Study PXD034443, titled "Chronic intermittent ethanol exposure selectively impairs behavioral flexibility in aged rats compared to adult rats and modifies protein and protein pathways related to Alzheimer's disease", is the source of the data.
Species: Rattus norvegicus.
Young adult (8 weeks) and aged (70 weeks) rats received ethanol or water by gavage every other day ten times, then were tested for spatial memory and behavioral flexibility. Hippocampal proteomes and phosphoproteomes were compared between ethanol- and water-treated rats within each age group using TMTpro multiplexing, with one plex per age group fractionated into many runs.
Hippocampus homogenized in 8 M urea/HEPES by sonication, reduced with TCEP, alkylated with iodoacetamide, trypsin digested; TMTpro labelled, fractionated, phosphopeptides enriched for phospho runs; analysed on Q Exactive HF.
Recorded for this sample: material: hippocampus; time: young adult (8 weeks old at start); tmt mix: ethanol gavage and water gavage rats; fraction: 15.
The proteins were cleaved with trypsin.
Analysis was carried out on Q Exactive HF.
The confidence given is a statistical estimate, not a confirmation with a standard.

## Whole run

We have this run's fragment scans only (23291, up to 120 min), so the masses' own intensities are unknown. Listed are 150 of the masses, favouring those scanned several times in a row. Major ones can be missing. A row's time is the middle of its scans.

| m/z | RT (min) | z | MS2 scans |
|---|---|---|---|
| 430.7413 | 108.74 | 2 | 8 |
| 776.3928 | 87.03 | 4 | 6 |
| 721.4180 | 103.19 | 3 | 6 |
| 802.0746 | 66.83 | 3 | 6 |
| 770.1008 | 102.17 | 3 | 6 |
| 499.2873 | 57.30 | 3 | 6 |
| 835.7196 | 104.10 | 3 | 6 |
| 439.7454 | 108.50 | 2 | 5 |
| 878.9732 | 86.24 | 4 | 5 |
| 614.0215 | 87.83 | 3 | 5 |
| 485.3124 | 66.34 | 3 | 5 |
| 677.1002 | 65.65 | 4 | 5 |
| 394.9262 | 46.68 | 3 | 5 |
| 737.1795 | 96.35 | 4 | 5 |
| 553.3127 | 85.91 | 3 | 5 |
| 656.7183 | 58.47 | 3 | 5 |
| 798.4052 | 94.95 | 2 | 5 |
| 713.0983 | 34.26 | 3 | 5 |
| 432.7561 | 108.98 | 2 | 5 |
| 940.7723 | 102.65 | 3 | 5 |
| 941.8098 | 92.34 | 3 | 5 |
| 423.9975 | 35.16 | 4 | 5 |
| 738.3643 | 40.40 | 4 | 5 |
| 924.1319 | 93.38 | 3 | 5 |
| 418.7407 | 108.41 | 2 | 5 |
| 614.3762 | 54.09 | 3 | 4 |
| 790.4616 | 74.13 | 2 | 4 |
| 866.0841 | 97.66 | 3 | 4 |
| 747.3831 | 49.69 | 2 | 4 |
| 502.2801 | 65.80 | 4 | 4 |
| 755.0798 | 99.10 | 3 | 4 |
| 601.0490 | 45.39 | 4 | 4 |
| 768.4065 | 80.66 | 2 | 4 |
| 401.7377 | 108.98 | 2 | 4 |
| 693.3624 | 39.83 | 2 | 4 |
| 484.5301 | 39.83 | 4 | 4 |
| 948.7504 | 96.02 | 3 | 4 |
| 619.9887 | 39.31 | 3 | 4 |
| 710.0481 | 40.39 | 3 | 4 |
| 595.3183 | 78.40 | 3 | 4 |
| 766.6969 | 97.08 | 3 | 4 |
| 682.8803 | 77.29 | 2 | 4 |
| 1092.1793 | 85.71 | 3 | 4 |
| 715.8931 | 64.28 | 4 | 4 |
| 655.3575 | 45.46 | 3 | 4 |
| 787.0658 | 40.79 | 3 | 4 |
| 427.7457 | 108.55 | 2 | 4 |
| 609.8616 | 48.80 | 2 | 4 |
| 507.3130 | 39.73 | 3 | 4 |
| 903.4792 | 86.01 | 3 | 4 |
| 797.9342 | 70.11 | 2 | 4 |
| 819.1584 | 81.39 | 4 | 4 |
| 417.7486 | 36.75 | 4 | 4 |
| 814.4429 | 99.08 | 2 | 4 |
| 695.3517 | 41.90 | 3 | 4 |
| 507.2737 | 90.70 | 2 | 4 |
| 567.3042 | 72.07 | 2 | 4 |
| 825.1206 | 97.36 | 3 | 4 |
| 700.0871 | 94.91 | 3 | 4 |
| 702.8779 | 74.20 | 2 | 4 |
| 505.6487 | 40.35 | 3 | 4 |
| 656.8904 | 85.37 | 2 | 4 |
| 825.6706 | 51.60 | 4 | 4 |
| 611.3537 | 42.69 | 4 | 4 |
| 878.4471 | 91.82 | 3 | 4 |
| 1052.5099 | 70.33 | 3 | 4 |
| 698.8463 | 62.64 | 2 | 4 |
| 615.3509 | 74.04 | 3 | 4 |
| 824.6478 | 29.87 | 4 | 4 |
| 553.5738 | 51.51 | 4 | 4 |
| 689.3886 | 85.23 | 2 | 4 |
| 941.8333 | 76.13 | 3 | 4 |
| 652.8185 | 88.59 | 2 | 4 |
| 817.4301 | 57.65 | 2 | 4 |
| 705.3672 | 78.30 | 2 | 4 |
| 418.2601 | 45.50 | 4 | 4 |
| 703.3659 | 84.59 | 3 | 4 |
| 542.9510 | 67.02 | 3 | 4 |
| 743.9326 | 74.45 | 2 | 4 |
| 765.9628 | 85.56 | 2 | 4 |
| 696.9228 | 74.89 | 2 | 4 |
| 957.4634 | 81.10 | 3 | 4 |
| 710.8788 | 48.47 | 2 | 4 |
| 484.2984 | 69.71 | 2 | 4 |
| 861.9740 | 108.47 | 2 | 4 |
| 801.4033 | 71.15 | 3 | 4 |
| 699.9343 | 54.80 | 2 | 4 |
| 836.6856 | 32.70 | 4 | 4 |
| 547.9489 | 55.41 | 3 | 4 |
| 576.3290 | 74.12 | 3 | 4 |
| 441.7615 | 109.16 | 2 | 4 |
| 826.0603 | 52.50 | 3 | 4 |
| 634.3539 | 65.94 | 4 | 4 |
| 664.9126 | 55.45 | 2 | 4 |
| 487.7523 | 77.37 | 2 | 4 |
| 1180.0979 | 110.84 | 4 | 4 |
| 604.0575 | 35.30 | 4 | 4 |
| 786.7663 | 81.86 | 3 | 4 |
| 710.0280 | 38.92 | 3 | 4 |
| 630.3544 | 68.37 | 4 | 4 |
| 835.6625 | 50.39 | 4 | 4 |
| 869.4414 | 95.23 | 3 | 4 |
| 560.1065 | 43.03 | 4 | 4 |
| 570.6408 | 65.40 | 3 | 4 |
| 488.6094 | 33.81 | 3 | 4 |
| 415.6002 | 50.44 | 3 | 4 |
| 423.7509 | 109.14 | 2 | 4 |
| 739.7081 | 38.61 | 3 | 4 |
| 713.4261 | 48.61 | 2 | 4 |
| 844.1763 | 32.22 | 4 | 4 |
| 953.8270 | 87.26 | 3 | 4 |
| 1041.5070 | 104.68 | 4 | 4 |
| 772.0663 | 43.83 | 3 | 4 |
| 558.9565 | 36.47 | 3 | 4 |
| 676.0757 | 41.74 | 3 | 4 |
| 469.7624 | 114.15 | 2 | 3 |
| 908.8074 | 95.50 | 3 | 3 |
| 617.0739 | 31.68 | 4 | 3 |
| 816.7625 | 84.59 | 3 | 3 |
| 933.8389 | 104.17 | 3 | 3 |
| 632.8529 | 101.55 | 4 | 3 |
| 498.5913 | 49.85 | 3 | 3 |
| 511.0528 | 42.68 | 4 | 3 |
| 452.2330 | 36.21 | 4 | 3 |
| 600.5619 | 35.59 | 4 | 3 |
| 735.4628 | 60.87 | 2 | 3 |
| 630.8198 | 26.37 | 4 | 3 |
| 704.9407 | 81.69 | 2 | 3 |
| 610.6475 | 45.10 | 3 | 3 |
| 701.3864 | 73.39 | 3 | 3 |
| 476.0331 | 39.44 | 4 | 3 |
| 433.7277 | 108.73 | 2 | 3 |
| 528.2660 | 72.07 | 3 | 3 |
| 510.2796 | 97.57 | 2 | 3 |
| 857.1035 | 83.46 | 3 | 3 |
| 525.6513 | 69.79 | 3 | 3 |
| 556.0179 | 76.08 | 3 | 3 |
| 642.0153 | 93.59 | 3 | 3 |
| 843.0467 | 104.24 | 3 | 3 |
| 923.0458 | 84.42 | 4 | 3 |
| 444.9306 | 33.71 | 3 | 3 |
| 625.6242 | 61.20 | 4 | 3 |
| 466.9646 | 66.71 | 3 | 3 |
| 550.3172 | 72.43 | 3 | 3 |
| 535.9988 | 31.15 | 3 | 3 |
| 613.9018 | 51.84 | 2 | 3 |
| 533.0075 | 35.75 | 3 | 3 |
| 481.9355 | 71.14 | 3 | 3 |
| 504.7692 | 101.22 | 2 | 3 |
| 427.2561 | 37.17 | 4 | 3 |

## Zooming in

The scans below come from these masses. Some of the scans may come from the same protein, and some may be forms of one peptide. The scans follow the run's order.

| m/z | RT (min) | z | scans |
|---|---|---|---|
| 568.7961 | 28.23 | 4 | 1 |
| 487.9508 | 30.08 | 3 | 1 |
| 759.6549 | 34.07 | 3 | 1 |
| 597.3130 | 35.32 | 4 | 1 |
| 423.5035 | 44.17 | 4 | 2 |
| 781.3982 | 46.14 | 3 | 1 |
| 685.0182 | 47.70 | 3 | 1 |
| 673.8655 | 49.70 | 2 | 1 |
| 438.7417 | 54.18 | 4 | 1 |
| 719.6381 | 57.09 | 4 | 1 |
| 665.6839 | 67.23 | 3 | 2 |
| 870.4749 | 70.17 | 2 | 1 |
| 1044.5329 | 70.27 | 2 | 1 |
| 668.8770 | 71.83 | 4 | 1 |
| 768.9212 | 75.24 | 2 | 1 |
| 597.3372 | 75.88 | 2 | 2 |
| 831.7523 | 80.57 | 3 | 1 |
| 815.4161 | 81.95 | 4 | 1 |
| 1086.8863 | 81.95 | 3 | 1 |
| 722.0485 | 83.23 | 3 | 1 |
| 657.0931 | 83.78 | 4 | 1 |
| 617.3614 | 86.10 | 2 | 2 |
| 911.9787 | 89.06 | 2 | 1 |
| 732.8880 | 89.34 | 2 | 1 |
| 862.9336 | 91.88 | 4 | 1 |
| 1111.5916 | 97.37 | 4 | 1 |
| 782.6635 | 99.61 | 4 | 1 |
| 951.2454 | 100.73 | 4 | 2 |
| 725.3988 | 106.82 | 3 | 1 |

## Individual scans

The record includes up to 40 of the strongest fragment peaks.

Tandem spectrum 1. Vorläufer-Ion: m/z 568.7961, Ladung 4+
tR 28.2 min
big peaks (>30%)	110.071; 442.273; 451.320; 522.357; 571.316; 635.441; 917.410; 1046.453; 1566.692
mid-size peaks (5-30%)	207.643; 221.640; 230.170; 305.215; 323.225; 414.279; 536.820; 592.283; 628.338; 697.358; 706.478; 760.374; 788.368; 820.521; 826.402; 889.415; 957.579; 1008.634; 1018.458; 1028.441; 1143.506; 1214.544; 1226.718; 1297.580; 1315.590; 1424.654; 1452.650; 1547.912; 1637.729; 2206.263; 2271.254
Rank 1: (tmtpro)-HEGC(cam)EEPATHNALAK(tmtpro) - high, 99%
Explained peaks:
* 110.071 = imm. H
* 221.640 = b1^2+
* 305.215 = whole tag
* 414.279 = a1
* 442.273 = b1
* 451.320 = y1
* 522.357 = y2
* 571.316 = b2
* 592.283 = internal PATHNA
* 628.338 = b3
* 635.441 = y3
* 706.478 = y4
* 760.374 = a4
* 788.368 = b4
* 820.521 = y5
* 889.415 = a5
* 917.410 = b5
* 957.579 = y6
* 1018.458 = a6
* 1028.441 = b6-18
* 1046.453 = b6
* 1143.506 = b7
* 1214.544 = b8
* 1226.718 = y9
* 1297.580 = b9-18
* 1315.590 = b9
* 1424.654 = a10
* 1452.650 = b10
* 1566.692 = b11
* 1637.729 = b12

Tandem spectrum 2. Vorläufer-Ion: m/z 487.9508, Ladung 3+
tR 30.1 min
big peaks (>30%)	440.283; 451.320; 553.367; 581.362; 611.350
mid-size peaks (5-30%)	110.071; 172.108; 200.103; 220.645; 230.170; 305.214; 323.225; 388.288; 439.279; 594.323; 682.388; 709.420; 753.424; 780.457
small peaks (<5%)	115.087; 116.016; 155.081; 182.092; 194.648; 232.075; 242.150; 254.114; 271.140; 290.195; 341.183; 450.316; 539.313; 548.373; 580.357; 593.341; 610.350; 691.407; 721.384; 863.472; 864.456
Rank 1: (tmtpro)-YIQAAC(cam)K(tmtpro) - high, 99%
Explained peaks:
* 172.108 = internal QA-28
* 200.103 = internal QA
* 232.075 = internal AC(cam)
* 242.150 = internal IQ
* 271.140 = internal QAA
* 305.214 = whole tag
* 440.283 = a1
* 451.320 = y1
* 553.367 = a2
* 581.362 = b2
* 593.341 = y2-18
* 594.323 = y2-17
* 611.350 = y2
* 682.388 = y3
* 691.407 = b3-18
* 709.420 = b3
* 753.424 = y4
* 780.457 = b4
* 864.456 = y5-17

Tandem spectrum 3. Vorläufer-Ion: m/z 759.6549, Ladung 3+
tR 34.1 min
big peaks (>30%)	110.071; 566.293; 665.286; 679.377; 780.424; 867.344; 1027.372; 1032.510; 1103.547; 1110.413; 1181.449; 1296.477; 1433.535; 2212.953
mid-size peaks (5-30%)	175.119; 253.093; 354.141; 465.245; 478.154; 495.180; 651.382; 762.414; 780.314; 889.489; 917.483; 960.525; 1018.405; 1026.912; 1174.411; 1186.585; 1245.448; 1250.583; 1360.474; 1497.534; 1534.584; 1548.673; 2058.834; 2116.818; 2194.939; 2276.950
Rank 1: (tmtpro)-C(cam)TLTHDAM(ox)C(cam)SDGLC(cam)C(cam)R - high, 99%
Explained peaks:
* 110.071 = imm. H
* 175.119 = y1
* 253.093 = internal HD
* 354.141 = internal THD
* 465.245 = b1
* 478.154 = y3-17
* 495.180 = y3
* 566.293 = b2
* 651.382 = a3
* 665.286 = y5
* 679.377 = b3
* 762.414 = b4-18
* 780.314 = y6
* 780.424 = b4
* 867.344 = y7
* 889.489 = a5
* 917.483 = b5
* 1027.372 = y8
* 1032.510 = b6
* 1103.547 = b7
* 1110.413 = y9-64
* 1174.411 = y9
* 1181.449 = y10-64
* 1186.585 = b8-64
* 1245.448 = y10
* 1250.583 = b8
* 1296.477 = y11-64
* 1360.474 = y11
* 1433.535 = y12-64
* 1497.534 = y12
* 1534.584 = y13-64
* 1548.673 = b11-64
* 2276.950 = prec

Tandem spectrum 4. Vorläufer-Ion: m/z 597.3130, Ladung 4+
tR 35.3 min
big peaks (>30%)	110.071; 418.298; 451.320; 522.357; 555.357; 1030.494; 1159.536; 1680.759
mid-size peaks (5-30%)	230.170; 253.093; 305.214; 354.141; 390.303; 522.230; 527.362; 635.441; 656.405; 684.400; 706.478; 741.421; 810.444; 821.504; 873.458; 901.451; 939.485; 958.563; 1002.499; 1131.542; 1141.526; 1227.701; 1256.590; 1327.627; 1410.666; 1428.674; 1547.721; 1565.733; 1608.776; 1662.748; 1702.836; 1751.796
Compared with scan 1, this peptide measures about 114.07 Da heavier. The peaks in common include that scan's y1, y2, y3 and y4. Moved by the same mass: that scan's b11 to 1680.759 (b12 here), b12 to 1751.796 (b13 here).
Rank 1: (tmtpro)-IHEGC(cam)EEPATHN(deam)ALAK(tmtpro) - high, 99%
Explained peaks:
* 110.071 = imm. H
* 253.093 = internal HN(deam)
* 305.214 = whole tag
* 354.141 = internal THN(deam)
* 390.303 = a1
* 418.298 = b1
* 451.320 = y1
* 522.230 = internal PATHN(deam)
* 522.357 = y2
* 527.362 = a2
* 555.357 = b2
* 635.441 = y3
* 656.405 = a3
* 684.400 = b3
* 706.478 = y4
* 741.421 = b4
* 821.504 = y5
* 873.458 = a5
* 901.451 = b5
* 958.563 = y6
* 1002.499 = a6
* 1030.494 = b6
* 1131.542 = a7
* 1141.526 = b7-18
* 1159.536 = b7
* 1227.701 = y9
* 1256.590 = b8
* 1327.627 = b9
* 1410.666 = b10-18
* 1428.674 = b10
* 1547.721 = b11-18
* 1565.733 = b11
* 1662.748 = b12-18
* 1680.759 = b12
* 1702.836 = y13
* 1751.796 = b13

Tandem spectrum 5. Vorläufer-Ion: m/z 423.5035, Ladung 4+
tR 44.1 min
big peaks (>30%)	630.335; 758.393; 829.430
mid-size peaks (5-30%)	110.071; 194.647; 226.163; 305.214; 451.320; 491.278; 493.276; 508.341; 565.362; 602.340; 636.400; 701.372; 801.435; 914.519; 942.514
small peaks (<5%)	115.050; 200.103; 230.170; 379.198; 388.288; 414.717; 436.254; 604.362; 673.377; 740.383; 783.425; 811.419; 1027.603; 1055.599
Rank 1: (tmtpro)-MGHAGAIIAGGK(tmtpro) - high, 99%
Explained peaks:
* 110.071 = imm. H
* 115.050 = internal GG
* 200.103 = internal AGA
* 226.163 = y1^2+
* 305.214 = whole tag
* 436.254 = b1
* 451.320 = y1
* 493.276 = b2
* 508.341 = y2
* 565.362 = y3
* 602.340 = a3
* 630.335 = b3
* 636.400 = y4
* 673.377 = a4
* 701.372 = b4
* 740.383 = b5-18
* 758.393 = b5
* 801.435 = a6
* 811.419 = b6-18
* 829.430 = b6
* 914.519 = a7
* 942.514 = b7
* 1027.603 = a8
* 1055.599 = b8

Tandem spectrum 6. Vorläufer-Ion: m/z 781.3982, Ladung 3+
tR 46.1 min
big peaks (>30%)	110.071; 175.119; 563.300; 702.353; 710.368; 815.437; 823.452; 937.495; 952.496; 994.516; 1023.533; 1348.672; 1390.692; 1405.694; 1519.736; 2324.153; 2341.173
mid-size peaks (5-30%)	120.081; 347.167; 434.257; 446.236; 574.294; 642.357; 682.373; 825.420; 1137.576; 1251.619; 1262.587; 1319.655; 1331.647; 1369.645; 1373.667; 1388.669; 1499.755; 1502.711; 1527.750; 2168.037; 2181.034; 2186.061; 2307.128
Rank 1: (tmtpro)-EEFINGPNNAHIQQVGDR - high, 99%
Explained peaks:
* 110.071 = imm. H
* 120.081 = imm. F
* 175.119 = y1
* 347.167 = y3
* 434.257 = b1
* 446.236 = y4
* 563.300 = b2
* 574.294 = y5
* 682.373 = a3
* 702.353 = y6
* 710.368 = b3
* 815.437 = y7
* 823.452 = b4
* 937.495 = b5
* 952.496 = y8
* 994.516 = b6
* 1023.533 = y9
* 1137.576 = y10
* 1251.619 = y11
* 1319.655 = b9
* 1331.647 = y12-17
* 1348.672 = y12
* 1373.667 = b10-17
* 1388.669 = y13-17
* 1390.692 = b10
* 1405.694 = y13
* 1499.755 = a11
* 1502.711 = y14-17
* 1519.736 = y14
* 1527.750 = b11

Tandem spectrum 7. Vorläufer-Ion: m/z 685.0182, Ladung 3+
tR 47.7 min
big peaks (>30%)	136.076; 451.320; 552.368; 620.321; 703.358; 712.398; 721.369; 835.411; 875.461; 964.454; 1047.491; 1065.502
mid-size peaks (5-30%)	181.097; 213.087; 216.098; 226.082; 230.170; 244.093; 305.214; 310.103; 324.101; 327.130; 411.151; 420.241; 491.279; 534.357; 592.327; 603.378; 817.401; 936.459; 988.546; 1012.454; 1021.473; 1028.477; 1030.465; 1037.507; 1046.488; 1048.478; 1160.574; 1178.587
Rank 1: (tmtpro)-DAETNETIYC(cam)TK(tmtpro) - high, 99%
Explained peaks:
* 136.076 = imm. Y
* 216.098 = internal TN
* 226.082 = internal NE-18
* 244.093 = internal NE
* 305.214 = whole tag
* 324.101 = internal YC(cam)
* 420.241 = b1
* 451.320 = y1
* 491.279 = b2
* 534.357 = y2-18
* 552.368 = y2
* 592.327 = a3
* 620.321 = b3
* 703.358 = b4-18
* 712.398 = y3
* 721.369 = b4
* 817.401 = y11^2+
* 835.411 = b5
* 875.461 = y4
* 936.459 = a6
* 964.454 = b6
* 988.546 = y5
* 1037.507 = a7
* 1047.491 = b7-18
* 1048.478 = b7-17
* 1065.502 = b7
* 1160.574 = b8-18
* 1178.587 = b8

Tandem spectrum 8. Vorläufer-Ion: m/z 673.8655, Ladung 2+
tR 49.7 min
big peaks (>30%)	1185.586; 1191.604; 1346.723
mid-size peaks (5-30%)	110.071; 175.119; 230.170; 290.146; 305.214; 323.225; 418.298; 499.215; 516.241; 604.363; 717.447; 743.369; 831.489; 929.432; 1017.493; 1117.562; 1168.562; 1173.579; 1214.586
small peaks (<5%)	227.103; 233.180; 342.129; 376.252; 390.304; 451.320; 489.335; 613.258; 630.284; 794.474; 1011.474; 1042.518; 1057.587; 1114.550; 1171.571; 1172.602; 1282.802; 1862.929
Rank 1: (tmtpro)-IGELNPEDR - high, 99%
Explained peaks:
* 175.119 = y1
* 290.146 = y2
* 305.214 = whole tag
* 342.129 = internal PED
* 390.304 = a1
* 418.298 = b1
* 499.215 = y4-17
* 516.241 = y4
* 604.363 = b3
* 613.258 = y5-17
* 630.284 = y5
* 717.447 = b4
* 743.369 = y6
* 831.489 = b5
* 929.432 = y8
* 1057.587 = b7
* 1172.602 = b8
* 1346.723 = prec

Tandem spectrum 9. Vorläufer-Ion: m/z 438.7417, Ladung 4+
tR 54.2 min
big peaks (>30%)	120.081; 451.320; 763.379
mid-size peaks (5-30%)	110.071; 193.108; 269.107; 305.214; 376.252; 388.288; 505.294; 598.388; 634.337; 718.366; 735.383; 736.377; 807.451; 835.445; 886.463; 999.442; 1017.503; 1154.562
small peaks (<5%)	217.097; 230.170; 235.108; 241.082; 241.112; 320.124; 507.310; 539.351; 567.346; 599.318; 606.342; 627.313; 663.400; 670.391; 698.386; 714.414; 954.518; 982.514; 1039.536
Rank 1: (tmtpro)-HMYVFGDFK(tmtpro) - high, 99%
Explained peaks:
* 110.071 = imm. H
* 120.081 = imm. F
* 305.214 = whole tag
* 320.124 = internal FGD
* 451.320 = y1
* 598.388 = y2
* 718.366 = b3-18
* 736.377 = b3
* 807.451 = a4
* 835.445 = b4
* 954.518 = a5
* 982.514 = b5
* 1039.536 = b6
* 1154.562 = b7

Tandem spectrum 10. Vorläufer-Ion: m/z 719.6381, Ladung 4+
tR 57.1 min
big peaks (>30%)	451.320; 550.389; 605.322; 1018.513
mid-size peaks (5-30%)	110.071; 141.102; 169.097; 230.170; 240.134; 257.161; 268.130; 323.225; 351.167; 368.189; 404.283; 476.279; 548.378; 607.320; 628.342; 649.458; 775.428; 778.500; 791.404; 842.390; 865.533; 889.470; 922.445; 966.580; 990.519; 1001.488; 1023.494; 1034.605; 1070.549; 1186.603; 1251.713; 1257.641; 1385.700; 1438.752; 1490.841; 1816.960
Rank 1: (tmtpro)-GNELGNEPAAQPAAPSTTSEVVK(tmtpro) - high, 99%
Explained peaks:
* 141.102 = internal PA-28
* 169.097 = internal PA
* 240.134 = internal PAA
* 451.320 = y1
* 476.279 = b2
* 550.389 = y2
* 605.322 = b3
* 649.458 = y3
* 775.428 = b5
* 778.500 = y4
* 865.533 = y5
* 889.470 = b6
* 966.580 = y6
* 990.519 = a7
* 1001.488 = b7-17
* 1018.513 = b7
* 1186.603 = b9
* 1251.713 = y9
* 1257.641 = b10
* 1385.700 = b11
* 1490.841 = y12

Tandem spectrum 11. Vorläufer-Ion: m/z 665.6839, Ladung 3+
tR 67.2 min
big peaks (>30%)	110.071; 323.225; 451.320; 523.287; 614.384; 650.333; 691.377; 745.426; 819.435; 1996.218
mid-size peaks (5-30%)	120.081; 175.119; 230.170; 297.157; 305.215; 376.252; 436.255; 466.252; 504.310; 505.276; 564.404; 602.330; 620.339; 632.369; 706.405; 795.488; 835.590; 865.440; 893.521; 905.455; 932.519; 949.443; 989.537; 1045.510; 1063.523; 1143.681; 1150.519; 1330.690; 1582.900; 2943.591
Rank 1: (tmtpro)-MSPAQLGTC(cam)MYK(tmtpro) - high, 99%
Explained peaks:
* 297.157 = internal PAQ
* 305.215 = whole tag
* 436.255 = b1
* 451.320 = y1
* 505.276 = b2-18
* 523.287 = b2
* 602.330 = b3-18
* 614.384 = y2
* 620.339 = b3
* 691.377 = b4
* 745.426 = y3
* 819.435 = b5
* 905.455 = y4
* 932.519 = b6
* 989.537 = b7
* 1045.510 = y6-18
* 1063.523 = y6

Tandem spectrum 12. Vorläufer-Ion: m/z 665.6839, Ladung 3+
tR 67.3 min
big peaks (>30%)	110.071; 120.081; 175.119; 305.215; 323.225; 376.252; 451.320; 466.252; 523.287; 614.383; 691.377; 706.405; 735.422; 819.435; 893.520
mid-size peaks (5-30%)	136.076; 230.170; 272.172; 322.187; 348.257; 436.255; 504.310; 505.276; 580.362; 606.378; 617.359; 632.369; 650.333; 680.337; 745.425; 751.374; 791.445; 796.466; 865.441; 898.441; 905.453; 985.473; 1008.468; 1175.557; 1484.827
Same precursor as scan 11 and at about the same time. Recurring here: that scan's b1, b2, b4, b5, y1, y2, y3 and y4.
Rank 1: (tmtpro)-MSPAQLGTC(cam)MYK(tmtpro) - high, 99%
Explained peaks:
* 136.076 = imm. Y
* 305.215 = whole tag
* 436.255 = b1
* 451.320 = y1
* 505.276 = b2-18
* 523.287 = b2
* 614.383 = y2
* 691.377 = b4
* 745.425 = y3
* 791.445 = a5
* 819.435 = b5
* 905.453 = y4

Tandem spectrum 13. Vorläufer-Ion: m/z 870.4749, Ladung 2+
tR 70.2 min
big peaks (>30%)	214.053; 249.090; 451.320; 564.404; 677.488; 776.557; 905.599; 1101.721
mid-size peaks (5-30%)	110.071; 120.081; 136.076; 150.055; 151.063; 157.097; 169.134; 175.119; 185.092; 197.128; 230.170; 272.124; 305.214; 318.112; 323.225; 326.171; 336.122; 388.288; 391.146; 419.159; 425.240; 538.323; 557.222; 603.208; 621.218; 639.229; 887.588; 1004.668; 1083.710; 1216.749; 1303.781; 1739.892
Rank 1: TM(ox)STSDPVEVLIK(tmtpro) - high, 99%
Explained peaks:
* 169.134 = internal PV-28
* 185.092 = b2-64
* 197.128 = internal PV
* 249.090 = b2
* 272.124 = b3-64
* 305.214 = whole tag
* 318.112 = b3-18
* 326.171 = internal PVE
* 336.122 = b3
* 391.146 = internal STSD
* 419.159 = b4-18
* 425.240 = internal PVEV
* 451.320 = y1
* 538.323 = internal PVEVL
* 564.404 = y2
* 621.218 = b6-18
* 639.229 = b6
* 677.488 = y3
* 776.557 = y4
* 887.588 = y5-18
* 905.599 = y5
* 1004.668 = y6
* 1083.710 = y7-18
* 1101.721 = y7
* 1216.749 = y8
* 1303.781 = y9

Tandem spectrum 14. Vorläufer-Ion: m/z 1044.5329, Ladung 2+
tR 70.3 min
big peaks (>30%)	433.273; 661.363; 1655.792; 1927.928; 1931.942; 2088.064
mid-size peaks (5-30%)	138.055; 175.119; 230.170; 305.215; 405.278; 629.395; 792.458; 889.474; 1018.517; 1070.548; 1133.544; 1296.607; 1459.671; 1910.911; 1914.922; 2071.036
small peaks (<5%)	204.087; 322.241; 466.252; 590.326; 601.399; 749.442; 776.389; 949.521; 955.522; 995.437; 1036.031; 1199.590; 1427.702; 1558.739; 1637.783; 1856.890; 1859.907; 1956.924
Rank 1: (tmtpro)-QPVYYDELDAASGSLR - high, 99%
Explained peaks:
* 175.119 = y1
* 305.215 = whole tag
* 405.278 = a1
* 433.273 = b1
* 590.326 = y6
* 601.399 = a3
* 629.395 = b3
* 661.363 = y7
* 776.389 = y8
* 792.458 = b4
* 889.474 = y9
* 955.522 = b5
* 1018.517 = y10
* 1070.548 = b6
* 1133.544 = y11
* 1199.590 = b7
* 1296.607 = y12
* 1427.702 = b9
* 1459.671 = y13
* 1558.739 = y14
* 1637.783 = y15-18
* 1655.792 = y15
* 2088.064 = prec

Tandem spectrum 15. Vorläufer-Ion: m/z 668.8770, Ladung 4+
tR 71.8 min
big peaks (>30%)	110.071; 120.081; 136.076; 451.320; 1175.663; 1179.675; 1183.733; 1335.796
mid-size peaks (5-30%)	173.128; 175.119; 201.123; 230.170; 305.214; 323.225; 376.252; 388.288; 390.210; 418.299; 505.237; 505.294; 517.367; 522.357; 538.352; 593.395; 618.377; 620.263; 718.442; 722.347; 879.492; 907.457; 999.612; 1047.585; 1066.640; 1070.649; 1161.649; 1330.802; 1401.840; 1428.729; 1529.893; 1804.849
Rank 1: (tmtpro)-K(tmtpro)FN(deam)ALFAQGNYSEAAK(tmtpro) - high, 98%
Explained peaks:
* 120.081 = imm. F
* 136.076 = imm. Y
* 305.214 = whole tag
* 451.320 = y1
* 522.357 = y2
* 593.395 = y3
* 999.612 = b3
* 1070.649 = b4
* 1183.733 = b5
* 1330.802 = b6
* 1401.840 = b7
* 1529.893 = b8

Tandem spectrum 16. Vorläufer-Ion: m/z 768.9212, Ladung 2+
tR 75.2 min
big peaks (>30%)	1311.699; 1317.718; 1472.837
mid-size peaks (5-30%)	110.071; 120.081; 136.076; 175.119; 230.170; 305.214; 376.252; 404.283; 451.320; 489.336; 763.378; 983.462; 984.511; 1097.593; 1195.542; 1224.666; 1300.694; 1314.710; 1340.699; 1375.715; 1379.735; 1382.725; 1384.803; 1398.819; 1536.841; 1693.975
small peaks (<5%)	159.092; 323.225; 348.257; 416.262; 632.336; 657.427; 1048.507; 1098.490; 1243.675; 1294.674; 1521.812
Rank 1: (tmtpro)-ALPAMM(ox)QWIR - low, 45%; else (tmtpro)-ALPAM(ox)MQWIR - low, 40%
The site of the modification is ambiguous.
Explained peaks under the best match:
* 159.092 = imm. W
* 175.119 = y1
* 305.214 = whole tag
* 348.257 = a1
* 376.252 = b1
* 489.336 = b2
* 657.427 = b4
* 984.511 = y8-64
* 1048.507 = y8
* 1097.593 = y9-64
* 1536.841 = prec

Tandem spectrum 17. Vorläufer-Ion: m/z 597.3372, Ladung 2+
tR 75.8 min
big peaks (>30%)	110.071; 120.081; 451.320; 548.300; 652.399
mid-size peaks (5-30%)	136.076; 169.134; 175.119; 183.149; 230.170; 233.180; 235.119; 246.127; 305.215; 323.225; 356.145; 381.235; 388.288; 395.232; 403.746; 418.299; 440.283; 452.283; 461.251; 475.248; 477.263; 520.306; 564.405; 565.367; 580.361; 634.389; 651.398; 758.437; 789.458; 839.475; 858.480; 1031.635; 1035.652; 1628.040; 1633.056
Rank 1: no reliable match

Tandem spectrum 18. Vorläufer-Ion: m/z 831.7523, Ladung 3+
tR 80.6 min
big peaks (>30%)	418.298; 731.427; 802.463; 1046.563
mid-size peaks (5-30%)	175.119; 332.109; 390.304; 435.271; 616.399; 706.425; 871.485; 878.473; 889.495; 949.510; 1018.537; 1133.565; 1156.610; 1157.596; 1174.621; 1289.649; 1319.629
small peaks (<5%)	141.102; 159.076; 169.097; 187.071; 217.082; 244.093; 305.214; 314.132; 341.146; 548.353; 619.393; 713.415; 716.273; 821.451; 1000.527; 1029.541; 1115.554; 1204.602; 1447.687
Rank 1: (tmtpro)-LPTDASEDADQPAGDSAIFLR - high, 99%
Explained peaks:
* 141.102 = internal PA-28
* 159.076 = internal AS
* 169.097 = internal PA
* 175.119 = y1
* 187.071 = internal DA
* 217.082 = internal TD
* 244.093 = internal DQ
* 305.214 = whole tag
* 314.132 = internal PTD
* 332.109 = internal SED
* 341.146 = internal DQP
* 390.304 = a1
* 418.298 = b1
* 435.271 = y3
* 548.353 = y4
* 616.399 = b3
* 619.393 = y5
* 706.425 = y6
* 713.415 = b4-18
* 731.427 = b4
* 802.463 = b5
* 821.451 = y7
* 871.485 = b6-18
* 878.473 = y8
* 889.495 = b6
* 949.510 = y9
* 1000.527 = b7-18
* 1018.537 = b7
* 1029.541 = y10-17
* 1046.563 = y10
* 1115.554 = b8-18
* 1133.565 = b8
* 1156.610 = y11-18
* 1157.596 = y11-17
* 1174.621 = y11
* 1204.602 = b9
* 1289.649 = y12
* 1319.629 = b10
* 1447.687 = b11

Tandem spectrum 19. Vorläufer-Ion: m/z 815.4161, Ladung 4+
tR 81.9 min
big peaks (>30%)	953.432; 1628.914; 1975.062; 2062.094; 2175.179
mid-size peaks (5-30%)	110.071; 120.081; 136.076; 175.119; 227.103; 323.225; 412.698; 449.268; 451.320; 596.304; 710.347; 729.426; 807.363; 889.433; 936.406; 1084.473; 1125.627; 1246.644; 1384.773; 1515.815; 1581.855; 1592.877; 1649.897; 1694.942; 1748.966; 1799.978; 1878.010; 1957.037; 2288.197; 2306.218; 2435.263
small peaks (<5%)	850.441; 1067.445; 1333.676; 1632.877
Rank 1: (tmtpro)-GSM(ox)NNEMLSPEVGPVRDPLADGVEVLGR - high, 99%
Explained peaks:
* 175.119 = y1
* 227.103 = internal PE
* 449.268 = b2
* 596.304 = b3
* 710.347 = b4
* 729.426 = y7
* 807.363 = b5-17
* 850.441 = y24^3+
* 889.433 = b6-64
* 936.406 = b6-17
* 953.432 = b6
* 1067.445 = b7-17
* 1084.473 = b7
* 1125.627 = y11
* 1592.877 = y15
* 1632.877 = y16-17
* 1649.897 = y16
* 1748.966 = y17
* 1878.010 = y18
* 1957.037 = y19-18
* 1975.062 = y19
* 2062.094 = y20
* 2175.179 = y21
* 2288.197 = y22-18
* 2306.218 = y22
* 2435.263 = y23

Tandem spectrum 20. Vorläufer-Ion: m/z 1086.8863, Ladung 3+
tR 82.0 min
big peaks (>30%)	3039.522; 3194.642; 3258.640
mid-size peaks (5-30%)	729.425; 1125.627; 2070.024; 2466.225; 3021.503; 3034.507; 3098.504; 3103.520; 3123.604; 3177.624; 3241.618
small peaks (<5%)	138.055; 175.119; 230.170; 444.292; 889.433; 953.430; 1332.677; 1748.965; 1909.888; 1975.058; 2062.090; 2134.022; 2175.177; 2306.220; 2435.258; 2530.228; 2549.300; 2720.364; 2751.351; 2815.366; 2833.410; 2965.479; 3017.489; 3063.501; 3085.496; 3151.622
The same neutral mass as scan 19, in a different charge state and at about the same time. Recurring here: scan 19's y7, y11, y17, y19, y20, y21, y22 and y23.
Rank 1: (tmtpro)-GSM(ox)NNEMLSPEVGPVRDPLADGVEVLGR - fairly high, 90%
Explained peaks:
* 175.119 = y1
* 444.292 = y4
* 729.425 = y7
* 889.433 = b6-64
* 953.430 = b6
* 1125.627 = y11
* 1748.965 = y17
* 1975.058 = y19
* 2062.090 = y20
* 2070.024 = b17-64
* 2134.022 = b17
* 2175.177 = y21
* 2306.220 = y22
* 2435.258 = y23
* 2466.225 = b21-64
* 2530.228 = b21
* 2549.300 = y24
* 2751.351 = b24-64
* 2815.366 = b24
* 2833.410 = y27-64
* 3258.640 = prec

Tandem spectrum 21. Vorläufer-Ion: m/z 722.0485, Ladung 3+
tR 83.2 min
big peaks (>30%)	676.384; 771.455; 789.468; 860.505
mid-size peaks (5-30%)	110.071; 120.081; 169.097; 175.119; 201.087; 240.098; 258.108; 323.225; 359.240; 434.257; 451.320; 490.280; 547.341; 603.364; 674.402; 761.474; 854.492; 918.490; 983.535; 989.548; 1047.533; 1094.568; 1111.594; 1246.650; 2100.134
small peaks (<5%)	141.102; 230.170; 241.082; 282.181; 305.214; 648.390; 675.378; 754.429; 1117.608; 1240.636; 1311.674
Rank 1: (tmtpro)-EIEIAEQEM(ox)PALMALR - high, 99%
Explained peaks:
* 141.102 = internal PA-28
* 169.097 = internal PA
* 175.119 = y1
* 201.087 = internal AE
* 240.098 = internal EQ-18
* 258.108 = internal EQ
* 282.181 = internal PAL
* 305.214 = whole tag
* 359.240 = y3
* 434.257 = b1
* 490.280 = y4
* 547.341 = b2
* 603.364 = y5
* 648.390 = a3
* 674.402 = y6
* 676.384 = b3
* 754.429 = y7-17
* 761.474 = a4
* 771.455 = y7
* 789.468 = b4
* 854.492 = y8-64
* 860.505 = b5
* 918.490 = y8
* 983.535 = y9-64
* 989.548 = b6
* 1047.533 = y9
* 1111.594 = y10-64
* 1117.608 = b7
* 1240.636 = y11-64
* 1246.650 = b8
* 1311.674 = y12-64

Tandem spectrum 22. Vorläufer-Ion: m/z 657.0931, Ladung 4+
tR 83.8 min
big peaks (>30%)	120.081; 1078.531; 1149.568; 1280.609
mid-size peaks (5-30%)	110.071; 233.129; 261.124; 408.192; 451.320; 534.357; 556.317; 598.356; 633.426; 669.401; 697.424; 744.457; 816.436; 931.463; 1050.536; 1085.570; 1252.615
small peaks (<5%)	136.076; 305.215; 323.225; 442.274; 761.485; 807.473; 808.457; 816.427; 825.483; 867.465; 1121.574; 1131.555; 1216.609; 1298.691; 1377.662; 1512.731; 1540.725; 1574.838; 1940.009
Rank 1: (tmtpro)-HNIM(ox)DFAMPYFIQVM(ox)K(tmtpro) - high, 99%
Explained peaks:
* 110.071 = imm. H
* 120.081 = imm. F
* 136.076 = imm. Y
* 233.129 = internal PY-28
* 261.124 = internal PY
* 305.215 = whole tag
* 408.192 = internal PYF
* 442.274 = b1
* 451.320 = y1
* 534.357 = y2-64
* 556.317 = b2
* 598.356 = y2
* 633.426 = y3-64
* 669.401 = b3
* 697.424 = y3
* 761.485 = y4-64
* 807.473 = y4-18
* 808.457 = y4-17
* 816.436 = b4
* 825.483 = y4
* 867.465 = b5-64
* 931.463 = b5
* 1050.536 = a6
* 1078.531 = b6
* 1085.570 = b7-64
* 1121.574 = a7
* 1131.555 = b7-18
* 1149.568 = b7
* 1216.609 = b8-64
* 1252.615 = a8
* 1280.609 = b8
* 1377.662 = b9
* 1512.731 = a10
* 1540.725 = b10

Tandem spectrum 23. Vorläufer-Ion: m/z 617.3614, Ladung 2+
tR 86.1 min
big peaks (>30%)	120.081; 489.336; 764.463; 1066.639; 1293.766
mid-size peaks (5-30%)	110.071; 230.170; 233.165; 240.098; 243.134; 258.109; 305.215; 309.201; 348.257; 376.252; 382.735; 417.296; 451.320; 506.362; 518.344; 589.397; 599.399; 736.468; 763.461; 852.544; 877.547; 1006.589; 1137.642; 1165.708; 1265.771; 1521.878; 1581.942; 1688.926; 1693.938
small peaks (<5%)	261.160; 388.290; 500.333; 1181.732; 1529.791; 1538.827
Rank 1: no peptide assigned

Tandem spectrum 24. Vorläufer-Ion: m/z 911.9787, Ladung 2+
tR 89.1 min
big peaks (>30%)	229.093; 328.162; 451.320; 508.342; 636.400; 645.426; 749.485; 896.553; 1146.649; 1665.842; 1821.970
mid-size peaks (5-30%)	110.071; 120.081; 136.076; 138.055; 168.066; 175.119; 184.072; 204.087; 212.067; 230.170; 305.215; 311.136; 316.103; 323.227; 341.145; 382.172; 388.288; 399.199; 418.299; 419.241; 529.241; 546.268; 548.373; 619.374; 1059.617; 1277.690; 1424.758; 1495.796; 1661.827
Rank 1: NNVAFMSYFLQGK(tmtpro) - high, 99%
Explained peaks:
* 120.081 = imm. F
* 136.076 = imm. Y
* 212.067 = b2-17
* 229.093 = b2
* 305.215 = whole tag
* 311.136 = b3-17
* 328.162 = b3
* 382.172 = b4-17
* 399.199 = b4
* 451.320 = y1
* 508.342 = y2
* 529.241 = b5-17
* 546.268 = b5
* 619.374 = y3-17
* 636.400 = y3
* 749.485 = y4
* 896.553 = y5
* 1059.617 = y6
* 1146.649 = y7
* 1277.690 = y8
* 1424.758 = y9
* 1495.796 = y10

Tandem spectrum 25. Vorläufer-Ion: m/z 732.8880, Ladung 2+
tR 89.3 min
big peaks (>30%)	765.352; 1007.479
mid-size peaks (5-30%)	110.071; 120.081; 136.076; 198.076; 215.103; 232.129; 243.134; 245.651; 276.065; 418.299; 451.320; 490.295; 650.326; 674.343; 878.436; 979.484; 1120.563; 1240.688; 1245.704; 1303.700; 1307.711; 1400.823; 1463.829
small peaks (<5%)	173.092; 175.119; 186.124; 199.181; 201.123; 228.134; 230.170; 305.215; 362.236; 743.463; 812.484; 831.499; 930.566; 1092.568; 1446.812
Rank 1: (tmtpro)-GQC(cam)DLELINV - high, 99%
Explained peaks:
* 215.103 = y2-17
* 228.134 = internal IN
* 232.129 = y2
* 243.134 = internal LE
* 276.065 = internal C(cam)D
* 305.215 = whole tag
* 362.236 = b1
* 490.295 = b2
* 650.326 = b3
* 765.352 = b4
* 878.436 = b5
* 979.484 = a6
* 1007.479 = b6
* 1092.568 = a7
* 1120.563 = b7

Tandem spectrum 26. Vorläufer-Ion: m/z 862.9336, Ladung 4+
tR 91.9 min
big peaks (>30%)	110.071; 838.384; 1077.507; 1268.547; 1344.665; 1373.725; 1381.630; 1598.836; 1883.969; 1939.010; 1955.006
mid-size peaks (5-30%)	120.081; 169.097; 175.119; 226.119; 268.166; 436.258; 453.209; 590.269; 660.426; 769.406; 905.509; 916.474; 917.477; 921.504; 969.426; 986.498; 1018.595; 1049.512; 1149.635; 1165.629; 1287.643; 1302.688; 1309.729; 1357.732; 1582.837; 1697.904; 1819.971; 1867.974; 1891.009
Rank 1: (tmtpro)-LLEMNLM(ox)HAPQVADAILGNQMFTHYDR - fairly high, 90%; else (tmtpro)-LLEM(ox)NLMHAPQVADAILGNQMFTHYDR - very low, 10%
The site of the modification is ambiguous.
Explained peaks under the best match:
* 110.071 = imm. H
* 120.081 = imm. F
* 169.097 = internal AP
* 175.119 = y1
* 226.119 = internal PQ
* 453.209 = y3
* 590.269 = y4
* 660.426 = b3
* 838.384 = y6
* 905.509 = b5
* 969.426 = y7
* 1018.595 = b6
* 1165.629 = b7
* 1268.547 = y10
* 1302.688 = b8
* 1309.729 = b9-64
* 1373.725 = b9
* 1381.630 = y11
* 1598.836 = b11
* 1697.904 = b12
* 1819.971 = b14-64
* 1883.969 = b14
* 1891.009 = b15-64
* 1955.006 = b15

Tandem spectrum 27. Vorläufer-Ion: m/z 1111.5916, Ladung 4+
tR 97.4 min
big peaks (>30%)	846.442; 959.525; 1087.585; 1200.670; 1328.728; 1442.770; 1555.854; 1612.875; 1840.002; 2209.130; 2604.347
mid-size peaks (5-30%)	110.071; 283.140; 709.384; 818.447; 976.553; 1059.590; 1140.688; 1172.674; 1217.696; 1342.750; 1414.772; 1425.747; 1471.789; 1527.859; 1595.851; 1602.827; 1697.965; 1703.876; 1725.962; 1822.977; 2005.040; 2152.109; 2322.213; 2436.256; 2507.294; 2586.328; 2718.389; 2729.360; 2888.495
Rank 1: (tmtpro)-FQEHLQLQNLGINPANIGFSTLTMESDK(tmtpro)FIC(cam)IR - high, 99%
Explained peaks:
* 110.071 = imm. H
* 283.140 = internal NPA
* 709.384 = b3
* 818.447 = a4
* 846.442 = b4
* 959.525 = b5
* 1059.590 = a6
* 1087.585 = b6
* 1140.688 = y6
* 1172.674 = a7
* 1200.670 = b7
* 1328.728 = b8
* 1342.750 = y8
* 1414.772 = a9
* 1425.747 = b9-17
* 1442.770 = b9
* 1471.789 = y9
* 1527.859 = a10
* 1555.854 = b10
* 1595.851 = b11-17
* 1602.827 = y10
* 1612.875 = b11
* 1697.965 = a12
* 1703.876 = y11
* 1725.962 = b12
* 1822.977 = b13-17
* 1840.002 = b13
* 2005.040 = y14
* 2152.109 = y15
* 2209.130 = y16
* 2322.213 = y17
* 2436.256 = y18
* 2507.294 = y19
* 2586.328 = y20-18
* 2604.347 = y20
* 2718.389 = y21
* 2888.495 = y23

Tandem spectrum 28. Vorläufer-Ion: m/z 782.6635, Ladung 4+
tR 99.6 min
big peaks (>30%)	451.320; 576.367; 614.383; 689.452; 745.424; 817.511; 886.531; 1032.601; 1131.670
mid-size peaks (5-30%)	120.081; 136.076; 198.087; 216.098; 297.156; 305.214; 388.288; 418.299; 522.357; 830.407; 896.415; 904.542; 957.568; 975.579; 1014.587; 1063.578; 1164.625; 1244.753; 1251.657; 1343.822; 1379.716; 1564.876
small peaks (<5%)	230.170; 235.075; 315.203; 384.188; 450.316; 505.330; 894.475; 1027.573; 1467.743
Against scan 11, the neutral mass is about 1132.60 Da heavier. Recurring here: scan 11's y1, y2 and y3.
Rank 1: (tmtpro)-ISALQSAGVIVSM(ox)SPAQLGTC(triox)MYK(tmtpro) - medium, 80%; else (tmtpro)-ISALQSAGVIVSMSP(ox)AQLGTC(triox)MYK(tmtpro) - very low, 10%
The site of the modification is ambiguous.
Explained peaks under the best match:
* 136.076 = imm. Y
* 198.087 = internal QS-18
* 216.098 = internal QS
* 235.075 = internal SM(ox)
* 297.156 = internal PAQ
* 305.214 = whole tag
* 384.188 = internal SPAQ
* 418.299 = b1
* 451.320 = y1
* 505.330 = b2
* 576.367 = b3
* 614.383 = y2
* 689.452 = b4
* 745.424 = y3
* 817.511 = b5
* 886.531 = b6-18
* 896.415 = y4
* 904.542 = b6
* 957.568 = b7-18
* 975.579 = b7
* 1014.587 = b8-18
* 1032.601 = b8
* 1131.670 = b9
* 1244.753 = b10
* 1343.822 = b11

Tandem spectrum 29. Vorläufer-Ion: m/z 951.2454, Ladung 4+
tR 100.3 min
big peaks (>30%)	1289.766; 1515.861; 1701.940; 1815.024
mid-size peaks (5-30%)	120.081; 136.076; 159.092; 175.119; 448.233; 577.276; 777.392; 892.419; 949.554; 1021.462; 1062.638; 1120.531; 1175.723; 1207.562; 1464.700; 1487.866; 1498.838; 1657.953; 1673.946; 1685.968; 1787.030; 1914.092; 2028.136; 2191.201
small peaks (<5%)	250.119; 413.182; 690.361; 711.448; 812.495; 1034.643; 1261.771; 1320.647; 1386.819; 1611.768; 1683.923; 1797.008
Rank 1: (tmtpro)-AVVHTHLLNPEWLVNYFGSLSVEDSLEC(cam)LR - high, 99%
Explained peaks:
* 120.081 = imm. F
* 136.076 = imm. Y
* 159.092 = imm. W
* 175.119 = y1
* 413.182 = internal PEW
* 448.233 = y3
* 577.276 = y4
* 690.361 = y5
* 711.448 = b4
* 777.392 = y6
* 812.495 = b5
* 892.419 = y7
* 949.554 = b6
* 1021.462 = y8
* 1034.643 = a7
* 1062.638 = b7
* 1120.531 = y9
* 1175.723 = b8
* 1207.562 = y10
* 1261.771 = a9
* 1289.766 = b9
* 1320.647 = y11
* 1386.819 = b10
* 1464.700 = y13
* 1487.866 = a11
* 1498.838 = b11-17
* 1515.861 = b11
* 1611.768 = y14
* 1673.946 = a12
* 1683.923 = b12-18
* 1701.940 = b12
* 1787.030 = a13
* 1797.008 = b13-18
* 1815.024 = b13
* 1914.092 = b14
* 2028.136 = b15
* 2191.201 = b16

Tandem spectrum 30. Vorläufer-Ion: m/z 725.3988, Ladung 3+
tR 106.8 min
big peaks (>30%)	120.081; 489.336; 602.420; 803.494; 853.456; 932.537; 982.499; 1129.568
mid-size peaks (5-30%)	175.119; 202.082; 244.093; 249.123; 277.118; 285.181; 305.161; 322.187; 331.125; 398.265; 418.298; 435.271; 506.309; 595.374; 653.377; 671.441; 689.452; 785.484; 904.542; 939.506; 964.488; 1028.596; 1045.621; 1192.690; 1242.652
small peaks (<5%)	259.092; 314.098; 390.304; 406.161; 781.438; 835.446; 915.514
Rank 1: (tmtpro)-IAISNELFEEAFAIFR - high, 99%
Explained peaks:
* 120.081 = imm. F
* 175.119 = y1
* 202.082 = internal SN
* 244.093 = internal NE
* 249.123 = internal FE-28
* 259.092 = internal EE
* 277.118 = internal FE
* 305.161 = y2-17
* 322.187 = y2
* 331.125 = internal SNE
* 390.304 = a1
* 406.161 = internal FEE
* 418.298 = b1
* 435.271 = y3
* 489.336 = b2
* 506.309 = y4
* 602.420 = b3
* 653.377 = y5
* 671.441 = b4-18
* 689.452 = b4
* 785.484 = b5-18
* 803.494 = b5
* 835.446 = y7-18
* 853.456 = y7
* 904.542 = a6
* 915.514 = b6-17
* 932.537 = b6
* 964.488 = y8-18
* 982.499 = y8
* 1028.596 = b7-17
* 1045.621 = b7
* 1129.568 = y9
* 1192.690 = b8
* 1242.652 = y10

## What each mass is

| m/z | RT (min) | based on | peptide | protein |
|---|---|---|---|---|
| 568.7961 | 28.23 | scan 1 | (tmtpro)-HEGC(cam)EEPATHNALAK(tmtpro) | Cltc |
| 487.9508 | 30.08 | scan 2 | (tmtpro)-YIQAAC(cam)K(tmtpro) | Cltc |
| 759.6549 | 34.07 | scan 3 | (tmtpro)-C(cam)TLTHDAM(ox)C(cam)SDGLC(cam)C(cam)R | Adam11 |
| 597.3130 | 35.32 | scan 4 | (tmtpro)-IHEGC(cam)EEPATHN(deam)ALAK(tmtpro) | Cltc |
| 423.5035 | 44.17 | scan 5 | (tmtpro)-MGHAGAIIAGGK(tmtpro) | Suclg1 |
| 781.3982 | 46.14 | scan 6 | (tmtpro)-EEFINGPNNAHIQQVGDR | Cltc |
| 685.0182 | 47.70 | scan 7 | (tmtpro)-DAETNETIYC(cam)TK(tmtpro) | Ralgapa1 |
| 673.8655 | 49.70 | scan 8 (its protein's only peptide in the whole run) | (tmtpro)-IGELNPEDR | Suox (rests on one peptide) |
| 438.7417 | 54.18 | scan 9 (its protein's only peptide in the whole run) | (tmtpro)-HMYVFGDFK(tmtpro) | Erp44 (rests on one peptide) |
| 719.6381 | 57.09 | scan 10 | (tmtpro)-GNELGNEPAAQPAAPSTTSEVVK(tmtpro) | Pitpnm1 |
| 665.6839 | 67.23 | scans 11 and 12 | (tmtpro)-MSPAQLGTC(cam)MYK(tmtpro) | Suclg1 |
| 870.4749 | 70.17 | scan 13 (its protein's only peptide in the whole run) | TM(ox)STSDPVEVLIK(tmtpro) | Mtdh (rests on one peptide) |
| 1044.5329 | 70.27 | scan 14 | (tmtpro)-QPVYYDELDAASGSLR | Plekha6 |
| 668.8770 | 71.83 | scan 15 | (tmtpro)-K(tmtpro)FN(deam)ALFAQGNYSEAAK(tmtpro) | Cltc |
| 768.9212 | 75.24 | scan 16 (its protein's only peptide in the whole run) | (tmtpro)-ALPAMM(ox)QWIR (site uncertain) | Plcxd3 (rests on one peptide) |
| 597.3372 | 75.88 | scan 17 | not assigned | - |
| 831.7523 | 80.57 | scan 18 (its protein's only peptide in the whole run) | (tmtpro)-LPTDASEDADQPAGDSAIFLR | Ccdc22 (rests on one peptide) |
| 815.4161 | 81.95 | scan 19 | (tmtpro)-GSM(ox)NNEMLSPEVGPVRDPLADGVEVLGR | Pitpnm1 |
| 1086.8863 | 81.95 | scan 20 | (tmtpro)-GSM(ox)NNEMLSPEVGPVRDPLADGVEVLGR | Pitpnm1 |
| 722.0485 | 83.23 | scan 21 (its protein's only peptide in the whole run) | (tmtpro)-EIEIAEQEM(ox)PALMALR | Ahcyl2 (rests on one peptide) |
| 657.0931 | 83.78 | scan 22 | (tmtpro)-HNIM(ox)DFAMPYFIQVM(ox)K(tmtpro) | Cltc |
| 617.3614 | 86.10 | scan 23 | not assigned | - |
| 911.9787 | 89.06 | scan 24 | NNVAFMSYFLQGK(tmtpro) | Copb2 |
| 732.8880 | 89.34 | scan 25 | (tmtpro)-GQC(cam)DLELINV | Cltc |
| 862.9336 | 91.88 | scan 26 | (tmtpro)-LLEMNLM(ox)HAPQVADAILGNQMFTHYDR (site uncertain) | Cltc |
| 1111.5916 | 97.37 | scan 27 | (tmtpro)-FQEHLQLQNLGINPANIGFSTLTMESDK(tmtpro)FIC(cam)IR | Cltc |
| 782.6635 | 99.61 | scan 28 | (tmtpro)-ISALQSAGVIVSM(ox)SPAQLGTC(triox)MYK(tmtpro) (site uncertain) | Suclg1 |
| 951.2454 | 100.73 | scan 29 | (tmtpro)-AVVHTHLLNPEWLVNYFGSLSVEDSLEC(cam)LR | Cltc |
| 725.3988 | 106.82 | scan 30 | (tmtpro)-IAISNELFEEAFAIFR | Cltc |

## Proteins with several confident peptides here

- Scans 1, 2, 4, 6, 15, 22, 25, 26, 27, 29 and 30: 11 peptides of Clathrin heavy chain 1 (Cltc, P11442). These scans cover residues 9-41, 367-382, 584-610, 639-668, 731-737, 866-881, 924-933, 1058-1073, 1187-1204 and 1589-1604 of its 1675 residues.
- Scans 5, 11, 12 and 28: 3 peptides of Succinate--CoA ligase [ADP/GDP-forming] subunit alpha, mitochondrial (Suclg1, P13086). These scans cover residues 297-308 and 315-338 of its 346 residues.
- Scans 10, 19 and 20: 2 peptides of Membrane-associated phosphatidylinositol transfer protein 1 (Pitpnm1, Q5U2N3). These scans cover residues 592-619 and 803-825 of its 1242 residues.